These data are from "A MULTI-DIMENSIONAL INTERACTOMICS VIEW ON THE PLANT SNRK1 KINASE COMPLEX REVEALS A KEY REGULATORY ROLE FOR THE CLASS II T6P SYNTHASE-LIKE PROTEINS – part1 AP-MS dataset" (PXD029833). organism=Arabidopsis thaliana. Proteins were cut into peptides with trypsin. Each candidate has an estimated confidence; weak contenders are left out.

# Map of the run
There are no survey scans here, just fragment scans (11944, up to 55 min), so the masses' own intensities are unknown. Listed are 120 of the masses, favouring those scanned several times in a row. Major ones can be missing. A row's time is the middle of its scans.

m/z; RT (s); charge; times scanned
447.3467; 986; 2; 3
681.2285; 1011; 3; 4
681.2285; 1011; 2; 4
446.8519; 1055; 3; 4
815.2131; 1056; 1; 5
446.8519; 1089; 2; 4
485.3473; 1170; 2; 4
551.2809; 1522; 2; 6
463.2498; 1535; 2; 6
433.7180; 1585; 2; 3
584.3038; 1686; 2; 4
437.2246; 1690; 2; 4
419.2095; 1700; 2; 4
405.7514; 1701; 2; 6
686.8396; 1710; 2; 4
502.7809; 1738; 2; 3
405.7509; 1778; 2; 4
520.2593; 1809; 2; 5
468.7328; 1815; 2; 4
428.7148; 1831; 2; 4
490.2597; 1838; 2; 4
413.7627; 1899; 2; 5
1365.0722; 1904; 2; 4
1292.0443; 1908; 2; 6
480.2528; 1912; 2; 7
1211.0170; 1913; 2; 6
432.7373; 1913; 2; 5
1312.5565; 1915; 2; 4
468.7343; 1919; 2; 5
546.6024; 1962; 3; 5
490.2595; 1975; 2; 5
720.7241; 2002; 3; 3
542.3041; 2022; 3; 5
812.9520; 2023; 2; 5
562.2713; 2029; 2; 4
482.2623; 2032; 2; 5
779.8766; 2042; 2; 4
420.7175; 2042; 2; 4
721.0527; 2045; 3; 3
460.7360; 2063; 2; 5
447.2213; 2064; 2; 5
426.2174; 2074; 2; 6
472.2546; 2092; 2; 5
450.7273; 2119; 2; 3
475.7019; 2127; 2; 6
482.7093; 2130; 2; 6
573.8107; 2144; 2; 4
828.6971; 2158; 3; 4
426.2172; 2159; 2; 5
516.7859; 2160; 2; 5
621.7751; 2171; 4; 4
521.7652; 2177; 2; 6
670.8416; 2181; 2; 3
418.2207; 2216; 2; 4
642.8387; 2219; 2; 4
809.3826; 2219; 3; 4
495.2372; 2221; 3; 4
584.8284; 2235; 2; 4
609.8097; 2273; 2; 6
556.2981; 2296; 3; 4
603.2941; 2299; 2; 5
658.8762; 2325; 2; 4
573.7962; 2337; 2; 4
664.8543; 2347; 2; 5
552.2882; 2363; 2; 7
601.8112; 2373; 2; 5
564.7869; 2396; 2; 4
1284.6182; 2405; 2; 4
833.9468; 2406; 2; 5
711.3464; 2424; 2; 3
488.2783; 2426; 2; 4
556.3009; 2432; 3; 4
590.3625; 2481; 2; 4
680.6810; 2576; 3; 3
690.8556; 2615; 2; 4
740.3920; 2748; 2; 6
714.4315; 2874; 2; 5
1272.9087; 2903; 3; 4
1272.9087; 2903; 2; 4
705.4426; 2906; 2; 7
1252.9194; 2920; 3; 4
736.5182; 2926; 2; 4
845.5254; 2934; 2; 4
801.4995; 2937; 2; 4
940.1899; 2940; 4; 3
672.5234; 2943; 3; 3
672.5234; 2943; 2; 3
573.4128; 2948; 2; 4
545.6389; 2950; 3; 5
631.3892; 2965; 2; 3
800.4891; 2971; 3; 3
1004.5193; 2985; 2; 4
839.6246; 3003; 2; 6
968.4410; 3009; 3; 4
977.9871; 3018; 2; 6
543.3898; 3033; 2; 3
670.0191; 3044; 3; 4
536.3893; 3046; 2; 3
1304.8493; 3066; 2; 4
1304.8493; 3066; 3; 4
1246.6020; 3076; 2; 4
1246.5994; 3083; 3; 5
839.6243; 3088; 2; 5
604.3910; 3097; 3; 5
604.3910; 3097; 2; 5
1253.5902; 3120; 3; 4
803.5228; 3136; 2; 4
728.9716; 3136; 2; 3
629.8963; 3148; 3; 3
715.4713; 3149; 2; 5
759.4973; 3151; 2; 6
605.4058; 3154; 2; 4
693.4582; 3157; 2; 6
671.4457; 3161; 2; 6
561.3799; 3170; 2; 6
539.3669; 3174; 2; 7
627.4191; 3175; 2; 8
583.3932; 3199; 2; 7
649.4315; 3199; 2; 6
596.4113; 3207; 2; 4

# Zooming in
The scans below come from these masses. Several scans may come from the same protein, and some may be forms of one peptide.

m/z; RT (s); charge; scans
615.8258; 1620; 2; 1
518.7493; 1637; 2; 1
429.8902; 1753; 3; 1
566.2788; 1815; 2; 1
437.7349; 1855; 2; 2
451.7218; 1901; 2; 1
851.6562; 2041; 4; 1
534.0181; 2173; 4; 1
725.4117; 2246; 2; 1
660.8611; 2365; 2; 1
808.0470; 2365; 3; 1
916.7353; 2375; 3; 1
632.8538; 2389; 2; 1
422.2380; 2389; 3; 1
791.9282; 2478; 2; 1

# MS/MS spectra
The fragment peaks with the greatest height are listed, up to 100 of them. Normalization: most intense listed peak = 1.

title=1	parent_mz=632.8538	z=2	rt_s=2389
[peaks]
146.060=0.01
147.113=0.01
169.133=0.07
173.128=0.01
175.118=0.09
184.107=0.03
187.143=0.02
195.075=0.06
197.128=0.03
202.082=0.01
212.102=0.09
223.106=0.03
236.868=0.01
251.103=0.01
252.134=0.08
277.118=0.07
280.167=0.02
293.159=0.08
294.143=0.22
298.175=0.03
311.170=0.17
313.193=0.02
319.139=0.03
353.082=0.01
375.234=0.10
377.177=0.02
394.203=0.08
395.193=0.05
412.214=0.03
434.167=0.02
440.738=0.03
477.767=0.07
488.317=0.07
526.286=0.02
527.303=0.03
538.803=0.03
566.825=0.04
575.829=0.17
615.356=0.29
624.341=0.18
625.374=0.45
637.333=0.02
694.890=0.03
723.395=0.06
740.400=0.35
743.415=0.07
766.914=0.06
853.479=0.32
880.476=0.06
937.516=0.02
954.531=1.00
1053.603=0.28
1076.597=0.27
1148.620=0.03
Interpreted peaks:
m/z 175.118: y1
m/z 375.234: y3
m/z 488.317: y4
m/z 625.374: y5
m/z 313.193: y5^2
m/z 740.400: y6
m/z 853.479: y7
m/z 954.531: y8
m/z 477.767: y8^2
m/z 1053.603: y9
m/z 527.303: y9^2
m/z 575.829: y10^2
m/z 212.102: b2
m/z 311.170: b3
m/z 412.214: b4
m/z 566.825: y10-H2O^2
m/z 195.075: b2-NH3
m/z 293.159: b3-H2O
m/z 294.143: b3-NH3
m/z 394.203: b4-H2O
m/z 395.193: b4-NH3
m/z 184.107: a2
m/z 624.341: precursor-NH3^2
m/z 169.133: internal PV-CO
m/z 197.128: internal PV
m/z 298.175: internal PVT
m/z 526.286: internal PVTLD
Putative peptide: NPVTLDHLSLR
Reliability: 0.99
Probable second peptide in the scan: GGSYSGLQAPVHQPPFVR/3 at m/z 632.99, with b3 202.082, y5 615.356, y6 743.415, y7 880.476, y9 1076.597

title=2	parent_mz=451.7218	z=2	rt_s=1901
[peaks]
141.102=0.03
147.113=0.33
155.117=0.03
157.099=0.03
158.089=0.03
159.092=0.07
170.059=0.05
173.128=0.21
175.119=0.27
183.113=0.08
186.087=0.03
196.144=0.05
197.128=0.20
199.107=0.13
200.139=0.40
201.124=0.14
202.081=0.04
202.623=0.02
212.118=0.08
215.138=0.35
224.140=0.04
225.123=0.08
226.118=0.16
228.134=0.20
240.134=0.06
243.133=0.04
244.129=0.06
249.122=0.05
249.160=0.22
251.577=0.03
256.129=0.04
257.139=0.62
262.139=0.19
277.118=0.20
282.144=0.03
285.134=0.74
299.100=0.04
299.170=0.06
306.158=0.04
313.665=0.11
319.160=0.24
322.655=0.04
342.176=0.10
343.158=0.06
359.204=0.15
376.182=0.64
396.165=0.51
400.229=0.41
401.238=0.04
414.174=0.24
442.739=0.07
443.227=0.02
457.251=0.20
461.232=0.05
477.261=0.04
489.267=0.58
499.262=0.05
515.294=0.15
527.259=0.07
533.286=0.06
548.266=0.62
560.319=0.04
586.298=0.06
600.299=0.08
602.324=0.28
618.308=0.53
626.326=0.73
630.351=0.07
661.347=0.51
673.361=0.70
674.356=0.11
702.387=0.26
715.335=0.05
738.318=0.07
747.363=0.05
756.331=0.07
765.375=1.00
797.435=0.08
Interpreted peaks:
m/z 147.113: y1
m/z 262.139: y2
m/z 319.160: y3
m/z 376.182: y4
m/z 489.267: y5
m/z 618.308: y6
m/z 765.375: y7
m/z 285.134: b2
m/z 414.174: b3
m/z 527.259: b4
m/z 756.331: b7
m/z 244.129: y2-H2O
m/z 600.299: y6-H2O
m/z 747.363: y7-H2O
m/z 396.165: b3-H2O
m/z 738.318: b7-H2O
m/z 257.139: a2
m/z 499.262: a4
m/z 215.138: internal EI-CO
m/z 225.123: internal EI-H2O
m/z 228.134: internal IGG
m/z 243.133: internal EI
m/z 249.122: internal FE-CO
m/z 277.118: internal FE
m/z 343.158: internal IGGD
Putative peptide: HFEIGGDK
Reliability: 0.99

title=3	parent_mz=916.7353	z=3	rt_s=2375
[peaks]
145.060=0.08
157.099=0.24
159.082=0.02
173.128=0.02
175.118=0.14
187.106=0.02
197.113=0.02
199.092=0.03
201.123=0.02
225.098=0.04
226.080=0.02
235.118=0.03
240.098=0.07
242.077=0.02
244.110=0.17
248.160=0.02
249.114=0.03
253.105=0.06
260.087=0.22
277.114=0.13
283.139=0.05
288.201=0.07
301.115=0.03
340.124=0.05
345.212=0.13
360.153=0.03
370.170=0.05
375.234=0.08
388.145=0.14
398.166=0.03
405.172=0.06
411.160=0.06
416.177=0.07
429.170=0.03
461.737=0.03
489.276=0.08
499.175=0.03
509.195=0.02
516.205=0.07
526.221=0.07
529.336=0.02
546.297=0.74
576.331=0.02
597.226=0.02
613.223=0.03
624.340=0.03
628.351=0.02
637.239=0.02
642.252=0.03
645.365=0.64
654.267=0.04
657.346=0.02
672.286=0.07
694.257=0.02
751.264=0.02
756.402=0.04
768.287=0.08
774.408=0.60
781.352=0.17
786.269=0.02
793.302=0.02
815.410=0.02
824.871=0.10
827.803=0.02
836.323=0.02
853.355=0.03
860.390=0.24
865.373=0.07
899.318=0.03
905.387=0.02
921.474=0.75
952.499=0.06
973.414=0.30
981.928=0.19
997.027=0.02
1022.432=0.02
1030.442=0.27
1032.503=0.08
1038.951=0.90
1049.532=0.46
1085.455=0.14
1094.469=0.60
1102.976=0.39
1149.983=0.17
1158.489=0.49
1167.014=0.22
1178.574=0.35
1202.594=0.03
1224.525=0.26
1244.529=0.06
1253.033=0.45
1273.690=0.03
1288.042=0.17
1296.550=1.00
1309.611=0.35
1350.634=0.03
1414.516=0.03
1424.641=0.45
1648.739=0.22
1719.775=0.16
Interpreted peaks:
m/z 175.118: y1
m/z 288.201: y2
m/z 375.234: y3
m/z 489.276: y4
m/z 546.297: y5
m/z 645.365: y6
m/z 774.408: y7
m/z 921.474: y8
m/z 1049.532: y9
m/z 1178.574: y10
m/z 1309.611: y11
m/z 1424.641: y12
m/z 781.352: y13^2
m/z 1648.739: y14
m/z 824.871: y14^2
m/z 1719.775: y15
m/z 860.390: y15^2
m/z 981.928: y17^2
m/z 1038.951: y18^2
m/z 1102.976: y19^2
m/z 1167.014: y20^2
m/z 1224.525: y21^2
m/z 1253.033: y22^2
m/z 1296.550: y23^2
m/z 157.099: b2
m/z 416.177: b5
m/z 672.286: b7
m/z 756.402: y7-H2O
m/z 1032.503: y9-NH3
m/z 973.414: y17-NH3^2
m/z 1030.442: y18-NH3^2
m/z 1094.469: y19-NH3^2
m/z 1158.489: y20-NH3^2
m/z 1244.529: y22-NH3^2
m/z 1288.042: y23-NH3^2
m/z 283.139: b4-H2O
m/z 398.166: b5-H2O
m/z 526.221: b6-H2O
m/z 654.267: b13-NH3^2
m/z 145.060: internal SG
m/z 173.128: internal SL-CO
m/z 187.106: internal VS
m/z 201.123: internal SL
m/z 225.098: internal SH
m/z 242.077: internal SGD-H2O
m/z 260.087: internal SGD
m/z 301.115: internal GDQ
m/z 340.124: internal SHD
m/z 388.145: internal SGDQ
m/z 405.172: internal EQF
m/z 411.160: internal DASH
m/z 429.170: internal GDQQ
Putative peptide: GVSGDQQNQDASHDMEQFEVGNSLR
Reliability: 0.99

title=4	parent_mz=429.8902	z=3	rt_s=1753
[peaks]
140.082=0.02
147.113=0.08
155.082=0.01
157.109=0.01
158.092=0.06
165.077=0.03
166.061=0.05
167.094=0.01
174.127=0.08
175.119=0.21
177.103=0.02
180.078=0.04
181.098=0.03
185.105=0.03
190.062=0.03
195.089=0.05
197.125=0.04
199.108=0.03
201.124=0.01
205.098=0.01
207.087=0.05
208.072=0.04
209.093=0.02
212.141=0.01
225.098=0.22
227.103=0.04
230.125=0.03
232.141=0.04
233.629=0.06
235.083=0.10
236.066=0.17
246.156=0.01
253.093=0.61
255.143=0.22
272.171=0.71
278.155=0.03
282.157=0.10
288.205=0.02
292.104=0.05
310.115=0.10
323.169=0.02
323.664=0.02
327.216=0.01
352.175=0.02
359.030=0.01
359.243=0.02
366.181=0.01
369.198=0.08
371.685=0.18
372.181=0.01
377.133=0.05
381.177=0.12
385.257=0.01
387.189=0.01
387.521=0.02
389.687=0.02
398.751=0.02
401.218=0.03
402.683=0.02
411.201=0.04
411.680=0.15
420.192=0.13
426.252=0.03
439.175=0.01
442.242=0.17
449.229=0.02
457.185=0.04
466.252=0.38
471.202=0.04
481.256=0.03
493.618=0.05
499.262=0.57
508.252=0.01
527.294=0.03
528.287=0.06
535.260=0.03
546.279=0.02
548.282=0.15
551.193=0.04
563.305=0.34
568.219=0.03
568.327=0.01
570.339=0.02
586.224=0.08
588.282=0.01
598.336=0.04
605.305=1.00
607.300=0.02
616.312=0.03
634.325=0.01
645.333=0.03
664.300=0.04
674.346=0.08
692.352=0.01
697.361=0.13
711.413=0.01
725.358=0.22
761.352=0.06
Interpreted peaks:
m/z 175.119: y1
m/z 232.141: y2
m/z 369.198: y3
m/z 185.105: y3^2
m/z 466.252: y4
m/z 233.629: y4^2
m/z 563.305: y5
m/z 282.157: y5^2
m/z 692.352: y6
m/z 327.216: b3
m/z 442.242: b4
m/z 499.262: b5
m/z 725.358: b7
m/z 157.109: y1-H2O
m/z 158.092: y1-NH3
m/z 352.175: y3-NH3
m/z 449.229: y4-NH3
m/z 546.279: y5-NH3
m/z 481.256: b5-H2O
m/z 697.361: a7
m/z 381.177: internal GPEP
Putative peptide: RGLDGPEPPHGR
Reliability: 0.99
Probable second peptide in the scan: DHGFEPR/2 at m/z 429.20, with b2 253.093, y2 272.171, b3 310.115, y3 401.218, b4 457.185, y4 548.282, b5 586.224, y5 605.305

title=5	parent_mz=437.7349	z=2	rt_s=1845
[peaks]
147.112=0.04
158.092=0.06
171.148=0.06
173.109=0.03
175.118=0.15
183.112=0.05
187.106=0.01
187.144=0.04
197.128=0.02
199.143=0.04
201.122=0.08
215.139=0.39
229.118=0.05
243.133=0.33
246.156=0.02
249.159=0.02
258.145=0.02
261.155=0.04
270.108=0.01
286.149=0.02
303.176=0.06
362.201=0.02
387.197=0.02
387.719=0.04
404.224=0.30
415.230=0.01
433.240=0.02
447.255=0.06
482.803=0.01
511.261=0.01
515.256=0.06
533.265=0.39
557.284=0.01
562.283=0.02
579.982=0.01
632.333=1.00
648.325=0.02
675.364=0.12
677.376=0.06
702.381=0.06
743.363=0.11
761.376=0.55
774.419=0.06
Interpreted peaks:
m/z 175.118: y1
m/z 246.156: y2
m/z 303.176: y3
m/z 404.224: y4
m/z 533.265: y5
m/z 632.333: y6
m/z 761.376: y7
m/z 243.133: b2
m/z 158.092: y1-NH3
m/z 286.149: y3-NH3
m/z 387.197: y4-NH3
m/z 515.256: y5-H2O
m/z 743.363: y7-H2O
m/z 215.139: a2
m/z 201.122: internal EV-CO
m/z 229.118: internal EV
Putative peptide: IEVETGAR
Reliability: 0.99

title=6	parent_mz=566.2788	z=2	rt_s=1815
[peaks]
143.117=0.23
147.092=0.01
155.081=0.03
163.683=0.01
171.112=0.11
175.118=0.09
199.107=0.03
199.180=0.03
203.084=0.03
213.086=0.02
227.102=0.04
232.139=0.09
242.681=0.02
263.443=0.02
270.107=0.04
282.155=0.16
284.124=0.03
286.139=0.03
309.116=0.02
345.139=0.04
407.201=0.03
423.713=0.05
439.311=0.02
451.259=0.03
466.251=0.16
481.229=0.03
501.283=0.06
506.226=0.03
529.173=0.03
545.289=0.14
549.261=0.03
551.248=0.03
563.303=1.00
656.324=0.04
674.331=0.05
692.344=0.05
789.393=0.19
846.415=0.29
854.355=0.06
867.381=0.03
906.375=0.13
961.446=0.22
Relative to scan 4, this peptide measures about 156.11 Da lighter. Shared peaks include scan 4's y1, y2, y4, y5, y5^2 and y6. Shifted by that mass: that scan's b3 to 171.112 (b2 here), b4 to 286.139 (b3 here).
Interpreted peaks:
m/z 175.118: y1
m/z 232.139: y2
m/z 466.251: y4
m/z 563.303: y5
m/z 282.155: y5^2
m/z 692.344: y6
m/z 789.393: y7
m/z 846.415: y8
m/z 423.713: y8^2
m/z 961.446: y9
m/z 481.229: y9^2
m/z 171.112: b2
m/z 286.139: b3
m/z 674.331: y6-H2O
m/z 551.248: b6-H2O
m/z 143.117: a2
m/z 155.081: internal GP
m/z 199.107: internal PE-CO
m/z 227.102: internal PE
m/z 270.107: internal DGP
m/z 284.124: internal GPE
Putative peptide: GLDGPEPPHGR
Reliability: 0.99

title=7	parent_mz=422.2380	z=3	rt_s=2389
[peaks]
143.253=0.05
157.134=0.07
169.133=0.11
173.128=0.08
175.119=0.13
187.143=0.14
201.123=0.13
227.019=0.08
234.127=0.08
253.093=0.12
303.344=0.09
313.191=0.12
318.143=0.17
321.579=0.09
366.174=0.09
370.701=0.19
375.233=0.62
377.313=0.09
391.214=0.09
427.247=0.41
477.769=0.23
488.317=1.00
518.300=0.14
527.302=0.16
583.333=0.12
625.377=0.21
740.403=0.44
The same neutral mass as scan 1, in a different charge state and at about the same time. The peaks in common include that scan's y1, y3, y4, y5, y5^2, y6, y8^2 and y9^2.
Interpreted peaks:
m/z 175.119: y1
m/z 375.233: y3
m/z 488.317: y4
m/z 625.377: y5
m/z 313.191: y5^2
m/z 740.403: y6
m/z 370.701: y6^2
m/z 427.247: y7^2
m/z 477.769: y8^2
m/z 527.302: y9^2
m/z 518.300: y9-H2O^2
m/z 173.128: internal VT-CO
m/z 201.123: internal VT
m/z 253.093: internal DH
m/z 366.174: internal LDH
Putative peptide: NPVTLDHLSLR
Reliability: 0.99

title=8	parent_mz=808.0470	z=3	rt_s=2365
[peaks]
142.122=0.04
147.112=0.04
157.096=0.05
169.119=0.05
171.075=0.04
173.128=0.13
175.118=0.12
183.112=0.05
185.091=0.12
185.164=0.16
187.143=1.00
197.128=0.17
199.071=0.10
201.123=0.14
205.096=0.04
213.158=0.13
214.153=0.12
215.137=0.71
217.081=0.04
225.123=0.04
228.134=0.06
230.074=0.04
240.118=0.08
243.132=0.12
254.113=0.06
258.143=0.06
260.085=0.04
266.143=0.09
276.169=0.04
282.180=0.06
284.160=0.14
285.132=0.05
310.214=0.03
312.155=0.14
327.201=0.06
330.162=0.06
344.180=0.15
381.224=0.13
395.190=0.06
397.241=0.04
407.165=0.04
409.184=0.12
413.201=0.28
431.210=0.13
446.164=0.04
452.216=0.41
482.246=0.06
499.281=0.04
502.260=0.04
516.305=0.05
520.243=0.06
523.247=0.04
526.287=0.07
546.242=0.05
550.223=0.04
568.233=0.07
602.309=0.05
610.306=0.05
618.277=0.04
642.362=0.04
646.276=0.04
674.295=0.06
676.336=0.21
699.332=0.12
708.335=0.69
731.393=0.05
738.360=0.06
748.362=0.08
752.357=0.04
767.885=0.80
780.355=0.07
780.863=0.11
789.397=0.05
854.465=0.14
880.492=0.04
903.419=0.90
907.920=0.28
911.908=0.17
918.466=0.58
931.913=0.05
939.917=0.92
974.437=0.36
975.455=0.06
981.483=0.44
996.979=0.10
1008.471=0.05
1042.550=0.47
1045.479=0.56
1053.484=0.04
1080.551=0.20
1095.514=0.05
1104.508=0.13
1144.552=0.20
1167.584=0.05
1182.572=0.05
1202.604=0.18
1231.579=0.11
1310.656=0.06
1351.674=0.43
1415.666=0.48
Interpreted peaks:
m/z 175.118: y1
m/z 409.184: y3
m/z 205.096: y3^2
m/z 546.242: y4
m/z 674.295: y5
m/z 974.437: y8
m/z 1045.479: y9
m/z 523.247: y9^2
m/z 1144.552: y10
m/z 1231.579: y11
m/z 1415.666: y13
m/z 708.335: y13^2
m/z 780.355: y15^2
m/z 939.917: y18^2
m/z 215.137: b2
m/z 344.180: b3
m/z 431.210: b4
m/z 1104.508: b11
m/z 482.246: y4-CH4SO
m/z 610.306: y5-CH4SO
m/z 738.360: y6-CH4SO
m/z 981.483: y9-CH4SO
m/z 1080.551: y10-CH4SO
m/z 1167.584: y11-CH4SO
m/z 676.336: y13-CH4SO^2
m/z 699.332: y13-H2O^2
m/z 748.362: y15-CH4SO^2
m/z 907.920: y18-CH4SO^2
m/z 197.128: b2-H2O
m/z 413.201: b4-H2O
m/z 526.287: b5-H2O
m/z 187.143: a2
m/z 157.096: internal SP-CO
m/z 173.128: internal SL-CO
m/z 183.112: internal SL-H2O
m/z 185.091: internal SP
m/z 199.071: internal ES-H2O
m/z 201.123: internal SL
m/z 217.081: internal ES
m/z 225.123: internal LE-H2O
m/z 243.132: internal LE
m/z 258.143: internal SLG
m/z 260.085: internal DGS
m/z 312.155: internal LES-H2O
m/z 330.162: internal LES
m/z 780.863: y15^2 iso1
Putative peptide: TLESLGFDGSPSSVAATQQHSM[Oxidation]R
Reliability: 0.99

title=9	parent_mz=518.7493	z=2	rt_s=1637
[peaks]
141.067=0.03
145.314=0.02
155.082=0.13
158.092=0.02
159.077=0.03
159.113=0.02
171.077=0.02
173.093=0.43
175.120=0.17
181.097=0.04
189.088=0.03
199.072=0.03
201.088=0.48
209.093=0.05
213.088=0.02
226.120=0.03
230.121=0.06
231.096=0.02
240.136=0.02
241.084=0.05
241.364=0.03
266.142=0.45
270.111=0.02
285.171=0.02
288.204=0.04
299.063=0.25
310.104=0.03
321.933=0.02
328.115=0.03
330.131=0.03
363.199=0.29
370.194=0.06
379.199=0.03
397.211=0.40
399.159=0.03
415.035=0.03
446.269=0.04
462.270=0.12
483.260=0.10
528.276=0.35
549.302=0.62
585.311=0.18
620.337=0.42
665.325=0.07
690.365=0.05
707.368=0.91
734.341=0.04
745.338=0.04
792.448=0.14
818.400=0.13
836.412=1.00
Interpreted peaks:
m/z 175.120: y1
m/z 363.199: y3
m/z 462.270: y4
m/z 549.302: y5
m/z 620.337: y6
m/z 707.368: y7
m/z 836.412: y8
m/z 201.088: b2
m/z 330.131: b3
m/z 158.092: y1-NH3
m/z 818.400: y8-H2O
m/z 173.093: a2
m/z 141.067: internal SA-H2O
m/z 159.077: internal SA
m/z 171.077: internal ST-H2O
m/z 189.088: internal ST
Putative peptide: AEESASVSTR
Reliability: 0.99

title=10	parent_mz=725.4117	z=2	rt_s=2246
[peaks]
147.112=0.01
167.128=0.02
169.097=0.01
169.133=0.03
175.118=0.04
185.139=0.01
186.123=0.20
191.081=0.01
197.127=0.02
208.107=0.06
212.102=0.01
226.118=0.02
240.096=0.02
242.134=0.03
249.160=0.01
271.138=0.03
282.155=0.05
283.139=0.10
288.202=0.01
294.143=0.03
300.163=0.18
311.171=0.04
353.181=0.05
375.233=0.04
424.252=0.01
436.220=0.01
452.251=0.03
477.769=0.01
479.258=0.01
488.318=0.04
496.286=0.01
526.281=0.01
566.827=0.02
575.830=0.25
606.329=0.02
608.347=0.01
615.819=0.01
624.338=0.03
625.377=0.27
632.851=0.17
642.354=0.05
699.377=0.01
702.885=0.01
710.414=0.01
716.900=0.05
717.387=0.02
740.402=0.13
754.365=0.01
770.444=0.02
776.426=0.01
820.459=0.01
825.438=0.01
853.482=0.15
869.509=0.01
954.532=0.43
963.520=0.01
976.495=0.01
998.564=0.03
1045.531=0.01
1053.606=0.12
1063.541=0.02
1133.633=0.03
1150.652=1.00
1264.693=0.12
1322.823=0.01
Compared with scan 1, the neutral mass is about 185.12 Da heavier. The peaks in common include that scan's y4, y5, y6, y7, y8, y8^2, y9 and y10^2. Moved by the same mass: scan 1's b3 to 496.286 (b5 here).
Interpreted peaks:
m/z 175.118: y1
m/z 288.202: y2
m/z 375.233: y3
m/z 488.318: y4
m/z 625.377: y5
m/z 740.402: y6
m/z 853.482: y7
m/z 954.532: y8
m/z 477.769: y8^2
m/z 1053.606: y9
m/z 1150.652: y10
m/z 575.830: y10^2
m/z 1264.693: y11
m/z 632.851: y11^2
m/z 186.123: b2
m/z 300.163: b3
m/z 496.286: b5
m/z 710.414: b7
m/z 825.438: b8
m/z 608.347: y5-NH3
m/z 1133.633: y10-NH3
m/z 566.827: y10-H2O^2
m/z 624.338: y11-NH3^2
m/z 169.097: b2-NH3
m/z 282.155: b3-H2O
m/z 283.139: b3-NH3
m/z 479.258: b5-NH3
m/z 716.900: precursor-NH3^2
m/z 169.133: internal PV-CO
m/z 197.127: internal PV
m/z 212.102: internal NP
m/z 311.171: internal NPV
m/z 526.281: internal PVTLD
Putative peptide: GKNPVTLDHLSLR
Reliability: 0.99

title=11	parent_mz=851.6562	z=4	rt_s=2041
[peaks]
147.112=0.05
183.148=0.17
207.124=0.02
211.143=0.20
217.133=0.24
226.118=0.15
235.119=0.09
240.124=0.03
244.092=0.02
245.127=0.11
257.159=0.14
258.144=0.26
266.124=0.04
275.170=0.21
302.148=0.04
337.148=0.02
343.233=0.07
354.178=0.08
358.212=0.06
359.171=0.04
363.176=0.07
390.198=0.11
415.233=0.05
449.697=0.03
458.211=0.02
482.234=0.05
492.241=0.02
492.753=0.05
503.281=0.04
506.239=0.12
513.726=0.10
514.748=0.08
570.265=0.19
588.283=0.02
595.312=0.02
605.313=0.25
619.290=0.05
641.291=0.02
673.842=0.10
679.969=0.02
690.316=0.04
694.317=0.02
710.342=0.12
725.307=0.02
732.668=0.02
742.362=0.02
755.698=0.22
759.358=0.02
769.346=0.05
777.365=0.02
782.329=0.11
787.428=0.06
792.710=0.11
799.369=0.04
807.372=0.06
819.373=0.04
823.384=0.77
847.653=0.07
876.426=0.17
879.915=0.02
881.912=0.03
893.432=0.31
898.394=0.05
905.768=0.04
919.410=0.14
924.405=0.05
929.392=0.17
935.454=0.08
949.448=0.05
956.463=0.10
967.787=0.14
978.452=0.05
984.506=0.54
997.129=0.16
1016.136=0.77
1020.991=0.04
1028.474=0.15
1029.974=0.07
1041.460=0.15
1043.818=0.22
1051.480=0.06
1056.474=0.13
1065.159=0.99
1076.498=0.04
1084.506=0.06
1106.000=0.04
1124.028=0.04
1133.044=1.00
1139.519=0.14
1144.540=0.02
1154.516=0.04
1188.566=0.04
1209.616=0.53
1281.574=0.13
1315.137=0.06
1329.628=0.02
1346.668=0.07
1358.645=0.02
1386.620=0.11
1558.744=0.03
Interpreted peaks:
m/z 147.112: y1
m/z 275.170: y2
m/z 390.198: y3
m/z 503.281: y4
m/z 984.506: y8
m/z 492.753: y8^2
m/z 1209.616: y10
m/z 605.313: y10^2
m/z 1346.668: y11
m/z 673.842: y11^2
m/z 742.362: y12^2
m/z 956.463: y15^2
m/z 1084.506: y17^2
m/z 1133.044: y18^2
m/z 755.698: y18^3
m/z 876.426: y21^3
m/z 997.129: y25^3
m/z 1016.136: y26^3
m/z 1065.159: y27^3
m/z 823.384: y28^4
m/z 211.143: b2
m/z 358.212: b3
m/z 415.233: b4
m/z 690.316: b7
m/z 777.365: b8
m/z 506.239: b10^2
m/z 1139.519: b11
m/z 570.265: b11^2
m/z 807.372: b21^3
m/z 967.787: b25^3
m/z 1043.818: b27^3
m/z 257.159: y2-H2O
m/z 258.144: y2-NH3
m/z 1124.028: y18-H2O^2
m/z 1188.566: y19-NH3^2
m/z 183.148: a2
m/z 207.124: internal PH-CO
m/z 217.133: internal PF-CO
m/z 226.118: internal QP
m/z 235.119: internal PH
m/z 244.092: internal DQ
m/z 245.127: internal PF
m/z 266.124: internal HQ
m/z 302.148: internal PFG
m/z 354.178: internal QPQ
m/z 359.171: internal PFGG
m/z 363.176: internal PHQ
m/z 482.234: internal QPQQ
m/z 588.283: internal PHQPQ
m/z 619.290: internal PQQHQ
m/z 710.342: internal PQQQID
Putative peptide: LPFGGSMSPHQPQQHQYHHPQPQQQIDQK
Reliability: 0.99

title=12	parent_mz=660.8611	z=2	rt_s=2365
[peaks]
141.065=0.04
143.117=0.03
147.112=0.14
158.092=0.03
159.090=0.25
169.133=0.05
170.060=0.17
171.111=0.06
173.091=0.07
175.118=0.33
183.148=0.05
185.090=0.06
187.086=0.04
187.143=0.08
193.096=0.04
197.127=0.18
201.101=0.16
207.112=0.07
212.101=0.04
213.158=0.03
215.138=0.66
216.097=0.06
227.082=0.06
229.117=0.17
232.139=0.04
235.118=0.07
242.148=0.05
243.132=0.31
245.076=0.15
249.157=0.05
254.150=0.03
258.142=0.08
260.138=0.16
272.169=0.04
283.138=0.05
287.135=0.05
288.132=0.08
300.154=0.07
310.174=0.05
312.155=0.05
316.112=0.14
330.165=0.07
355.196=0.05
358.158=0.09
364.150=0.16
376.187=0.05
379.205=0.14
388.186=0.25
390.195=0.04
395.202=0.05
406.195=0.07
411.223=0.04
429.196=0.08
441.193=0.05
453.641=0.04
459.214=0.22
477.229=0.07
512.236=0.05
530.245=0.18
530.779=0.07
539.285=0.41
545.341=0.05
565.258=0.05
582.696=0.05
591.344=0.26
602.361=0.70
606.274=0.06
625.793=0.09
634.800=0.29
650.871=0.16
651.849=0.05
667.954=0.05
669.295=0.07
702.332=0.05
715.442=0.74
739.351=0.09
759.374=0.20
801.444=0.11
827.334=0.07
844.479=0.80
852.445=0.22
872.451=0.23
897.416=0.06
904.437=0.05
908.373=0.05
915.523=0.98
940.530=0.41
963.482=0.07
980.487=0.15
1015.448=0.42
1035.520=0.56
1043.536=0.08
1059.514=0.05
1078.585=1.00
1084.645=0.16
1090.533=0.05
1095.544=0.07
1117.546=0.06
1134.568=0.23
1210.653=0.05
Interpreted peaks:
m/z 175.118: y1
m/z 545.341: y4
m/z 602.361: y5
m/z 715.442: y6
m/z 844.479: y7
m/z 915.523: y8
m/z 1078.585: y9
m/z 243.132: b2
m/z 406.195: b3
m/z 477.229: b4
m/z 606.274: b5
m/z 158.092: y1-NH3
m/z 388.186: b3-H2O
m/z 215.138: a2
m/z 651.849: precursor-H2O^2
m/z 300.154: internal EIG
m/z 364.150: internal YAE
m/z 429.196: internal EIGE
Putative peptide: ELYAEIGELKR
Reliability: 0.99

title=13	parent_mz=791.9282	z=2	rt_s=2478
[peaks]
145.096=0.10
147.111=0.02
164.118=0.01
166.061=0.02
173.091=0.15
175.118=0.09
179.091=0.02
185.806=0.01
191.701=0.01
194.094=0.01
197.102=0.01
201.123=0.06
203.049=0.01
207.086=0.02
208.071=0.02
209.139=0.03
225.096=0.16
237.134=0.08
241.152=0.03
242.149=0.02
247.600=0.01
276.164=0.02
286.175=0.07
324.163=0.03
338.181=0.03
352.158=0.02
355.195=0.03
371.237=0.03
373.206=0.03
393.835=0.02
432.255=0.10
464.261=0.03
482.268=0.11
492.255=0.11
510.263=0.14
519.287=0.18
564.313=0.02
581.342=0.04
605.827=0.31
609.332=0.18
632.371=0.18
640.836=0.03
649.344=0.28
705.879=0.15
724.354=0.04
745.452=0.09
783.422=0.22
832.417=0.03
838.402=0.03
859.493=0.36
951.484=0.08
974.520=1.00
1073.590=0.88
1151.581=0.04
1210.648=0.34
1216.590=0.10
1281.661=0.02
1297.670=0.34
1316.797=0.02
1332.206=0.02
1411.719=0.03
Interpreted peaks:
m/z 175.118: y1
m/z 276.164: y2
m/z 432.255: y4
m/z 519.287: y5
m/z 632.371: y6
m/z 745.452: y7
m/z 859.493: y8
m/z 974.520: y9
m/z 1073.590: y10
m/z 1210.648: y11
m/z 605.827: y11^2
m/z 1297.670: y12
m/z 649.344: y12^2
m/z 705.879: y13^2
m/z 173.091: b2
m/z 286.175: b3
m/z 373.206: b4
m/z 510.263: b5
m/z 609.332: b6
m/z 724.354: b7
m/z 838.402: b8
m/z 951.484: b9
m/z 640.836: y12-NH3^2
m/z 355.195: b4-H2O
m/z 492.255: b5-H2O
m/z 145.096: a2
m/z 482.268: a5
m/z 197.102: internal SH-CO
m/z 201.123: internal LS
m/z 207.086: internal SH-H2O
m/z 209.139: internal HV-CO
m/z 225.096: internal SH
m/z 237.134: internal HV
m/z 324.163: internal SHV
m/z 338.181: internal LSH
m/z 352.158: internal HVD
Putative peptide: TALSHVDNLISGVTR
Reliability: 0.99

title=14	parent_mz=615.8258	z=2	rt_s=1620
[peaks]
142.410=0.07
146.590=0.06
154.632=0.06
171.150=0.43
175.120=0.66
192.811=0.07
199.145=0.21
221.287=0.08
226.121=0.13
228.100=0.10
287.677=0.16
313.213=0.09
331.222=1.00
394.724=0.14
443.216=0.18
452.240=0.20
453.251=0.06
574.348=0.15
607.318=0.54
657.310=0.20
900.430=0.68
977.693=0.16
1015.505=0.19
Interpreted peaks:
m/z 175.120: y1
m/z 331.222: y2
m/z 574.348: y4
m/z 394.724: y6^2
m/z 452.240: y7^2
m/z 199.145: b2
m/z 443.216: b4
m/z 657.310: b6
m/z 900.430: b8
m/z 313.213: y2-H2O
m/z 171.150: a2
m/z 607.318: precursor-NH3^2
Putative peptide: VVEDVDKDRR
Reliability: 0.99

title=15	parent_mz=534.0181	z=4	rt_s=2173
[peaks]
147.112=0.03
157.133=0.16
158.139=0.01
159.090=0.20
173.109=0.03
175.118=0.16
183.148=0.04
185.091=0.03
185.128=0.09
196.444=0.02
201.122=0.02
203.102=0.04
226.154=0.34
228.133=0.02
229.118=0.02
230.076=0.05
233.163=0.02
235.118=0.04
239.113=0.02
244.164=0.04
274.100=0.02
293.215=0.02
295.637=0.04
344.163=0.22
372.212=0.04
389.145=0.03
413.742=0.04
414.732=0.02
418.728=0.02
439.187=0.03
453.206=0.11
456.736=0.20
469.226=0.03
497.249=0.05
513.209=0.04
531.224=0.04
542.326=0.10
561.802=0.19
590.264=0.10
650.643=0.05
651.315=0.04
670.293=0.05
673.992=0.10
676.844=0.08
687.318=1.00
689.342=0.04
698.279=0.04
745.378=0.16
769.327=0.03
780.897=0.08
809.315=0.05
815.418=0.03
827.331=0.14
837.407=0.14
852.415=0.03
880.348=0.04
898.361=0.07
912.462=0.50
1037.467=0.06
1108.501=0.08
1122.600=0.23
Interpreted peaks:
m/z 175.118: y1
m/z 453.206: y3
m/z 590.264: y4
m/z 295.637: y4^2
m/z 687.318: y5
m/z 344.163: y5^2
m/z 815.418: y6
m/z 912.462: y7
m/z 456.736: y7^2
m/z 1122.600: y9
m/z 561.802: y9^2
m/z 676.844: y11^2
m/z 745.378: y12^2
m/z 497.249: y12^3
m/z 780.897: y13^2
m/z 673.992: y17^3
m/z 185.128: b2
m/z 1108.501: b10
m/z 670.293: y5-NH3
m/z 157.133: a2
m/z 244.164: a3
m/z 226.154: internal PK
m/z 235.118: internal PH
m/z 239.113: internal HT
m/z 274.100: internal ASD
m/z 389.145: internal SDW
m/z 513.209: internal PHYD
m/z 159.090: imm(W)
Putative peptide: IASDWAHTEPLPKPHYDR
Reliability: 0.99

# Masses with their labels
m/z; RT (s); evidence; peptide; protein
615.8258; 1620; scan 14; VVEDVDKDRR; CUL1 (or a close relative)
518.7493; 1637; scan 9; AEESASVSTR; PNP2
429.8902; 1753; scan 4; RGLDGPEPPHGR; RNA-binding protein-like protein (F4JM55)
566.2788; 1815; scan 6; GLDGPEPPHGR; RNA-binding protein-like protein (F4JM55)
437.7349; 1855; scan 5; IEVETGAR; PNP2
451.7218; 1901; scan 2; HFEIGGDK; RPL36AA
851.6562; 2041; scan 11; LPFGGSMSPHQPQQHQYHHPQPQQQIDQK; AHL13
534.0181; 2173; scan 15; IASDWAHTEPLPKPHYDR; RNA-binding protein-like protein (F4JM55)
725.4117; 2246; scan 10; GKNPVTLDHLSLR; SMD1A
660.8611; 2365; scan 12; ELYAEIGELKR; ALY3
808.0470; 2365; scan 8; TLESLGFDGSPSSVAATQQHSM[Oxidation]R; AHL13
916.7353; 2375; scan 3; GVSGDQQNQDASHDMEQFEVGNSLR; CPSF30
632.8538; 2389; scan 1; NPVTLDHLSLR; SMD1A
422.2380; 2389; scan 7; NPVTLDHLSLR; SMD1A
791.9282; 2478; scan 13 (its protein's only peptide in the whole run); TALSHVDNLISGVTR; RPL9B (rests on one peptide)

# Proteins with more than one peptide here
- Scans 1, 7 and 10: 2 peptides of Small nuclear ribonucleoprotein SmD1a (SMD1A, Q9SSF1). These scans cover residues 49-61 of its 114 residues.
- Scans 4, 6 and 15: 3 peptides of RNA-binding protein-like protein (At4g28990, F4JM55). These scans cover residues 177-188 and 301-318 of its 395 residues.
- Scans 5 and 9: 2 peptides of Polyribonucleotide nucleotidyltransferase 2, mitochondrial (PNP2, Q9S7G6). These scans cover residues 635-642 and 911-920 of its 991 residues.
- Scans 8 and 11: 2 peptides of AT-hook motif nuclear-localized protein 13 (AHL13, Q940I0). These scans cover residues 71-122 of its 439 residues.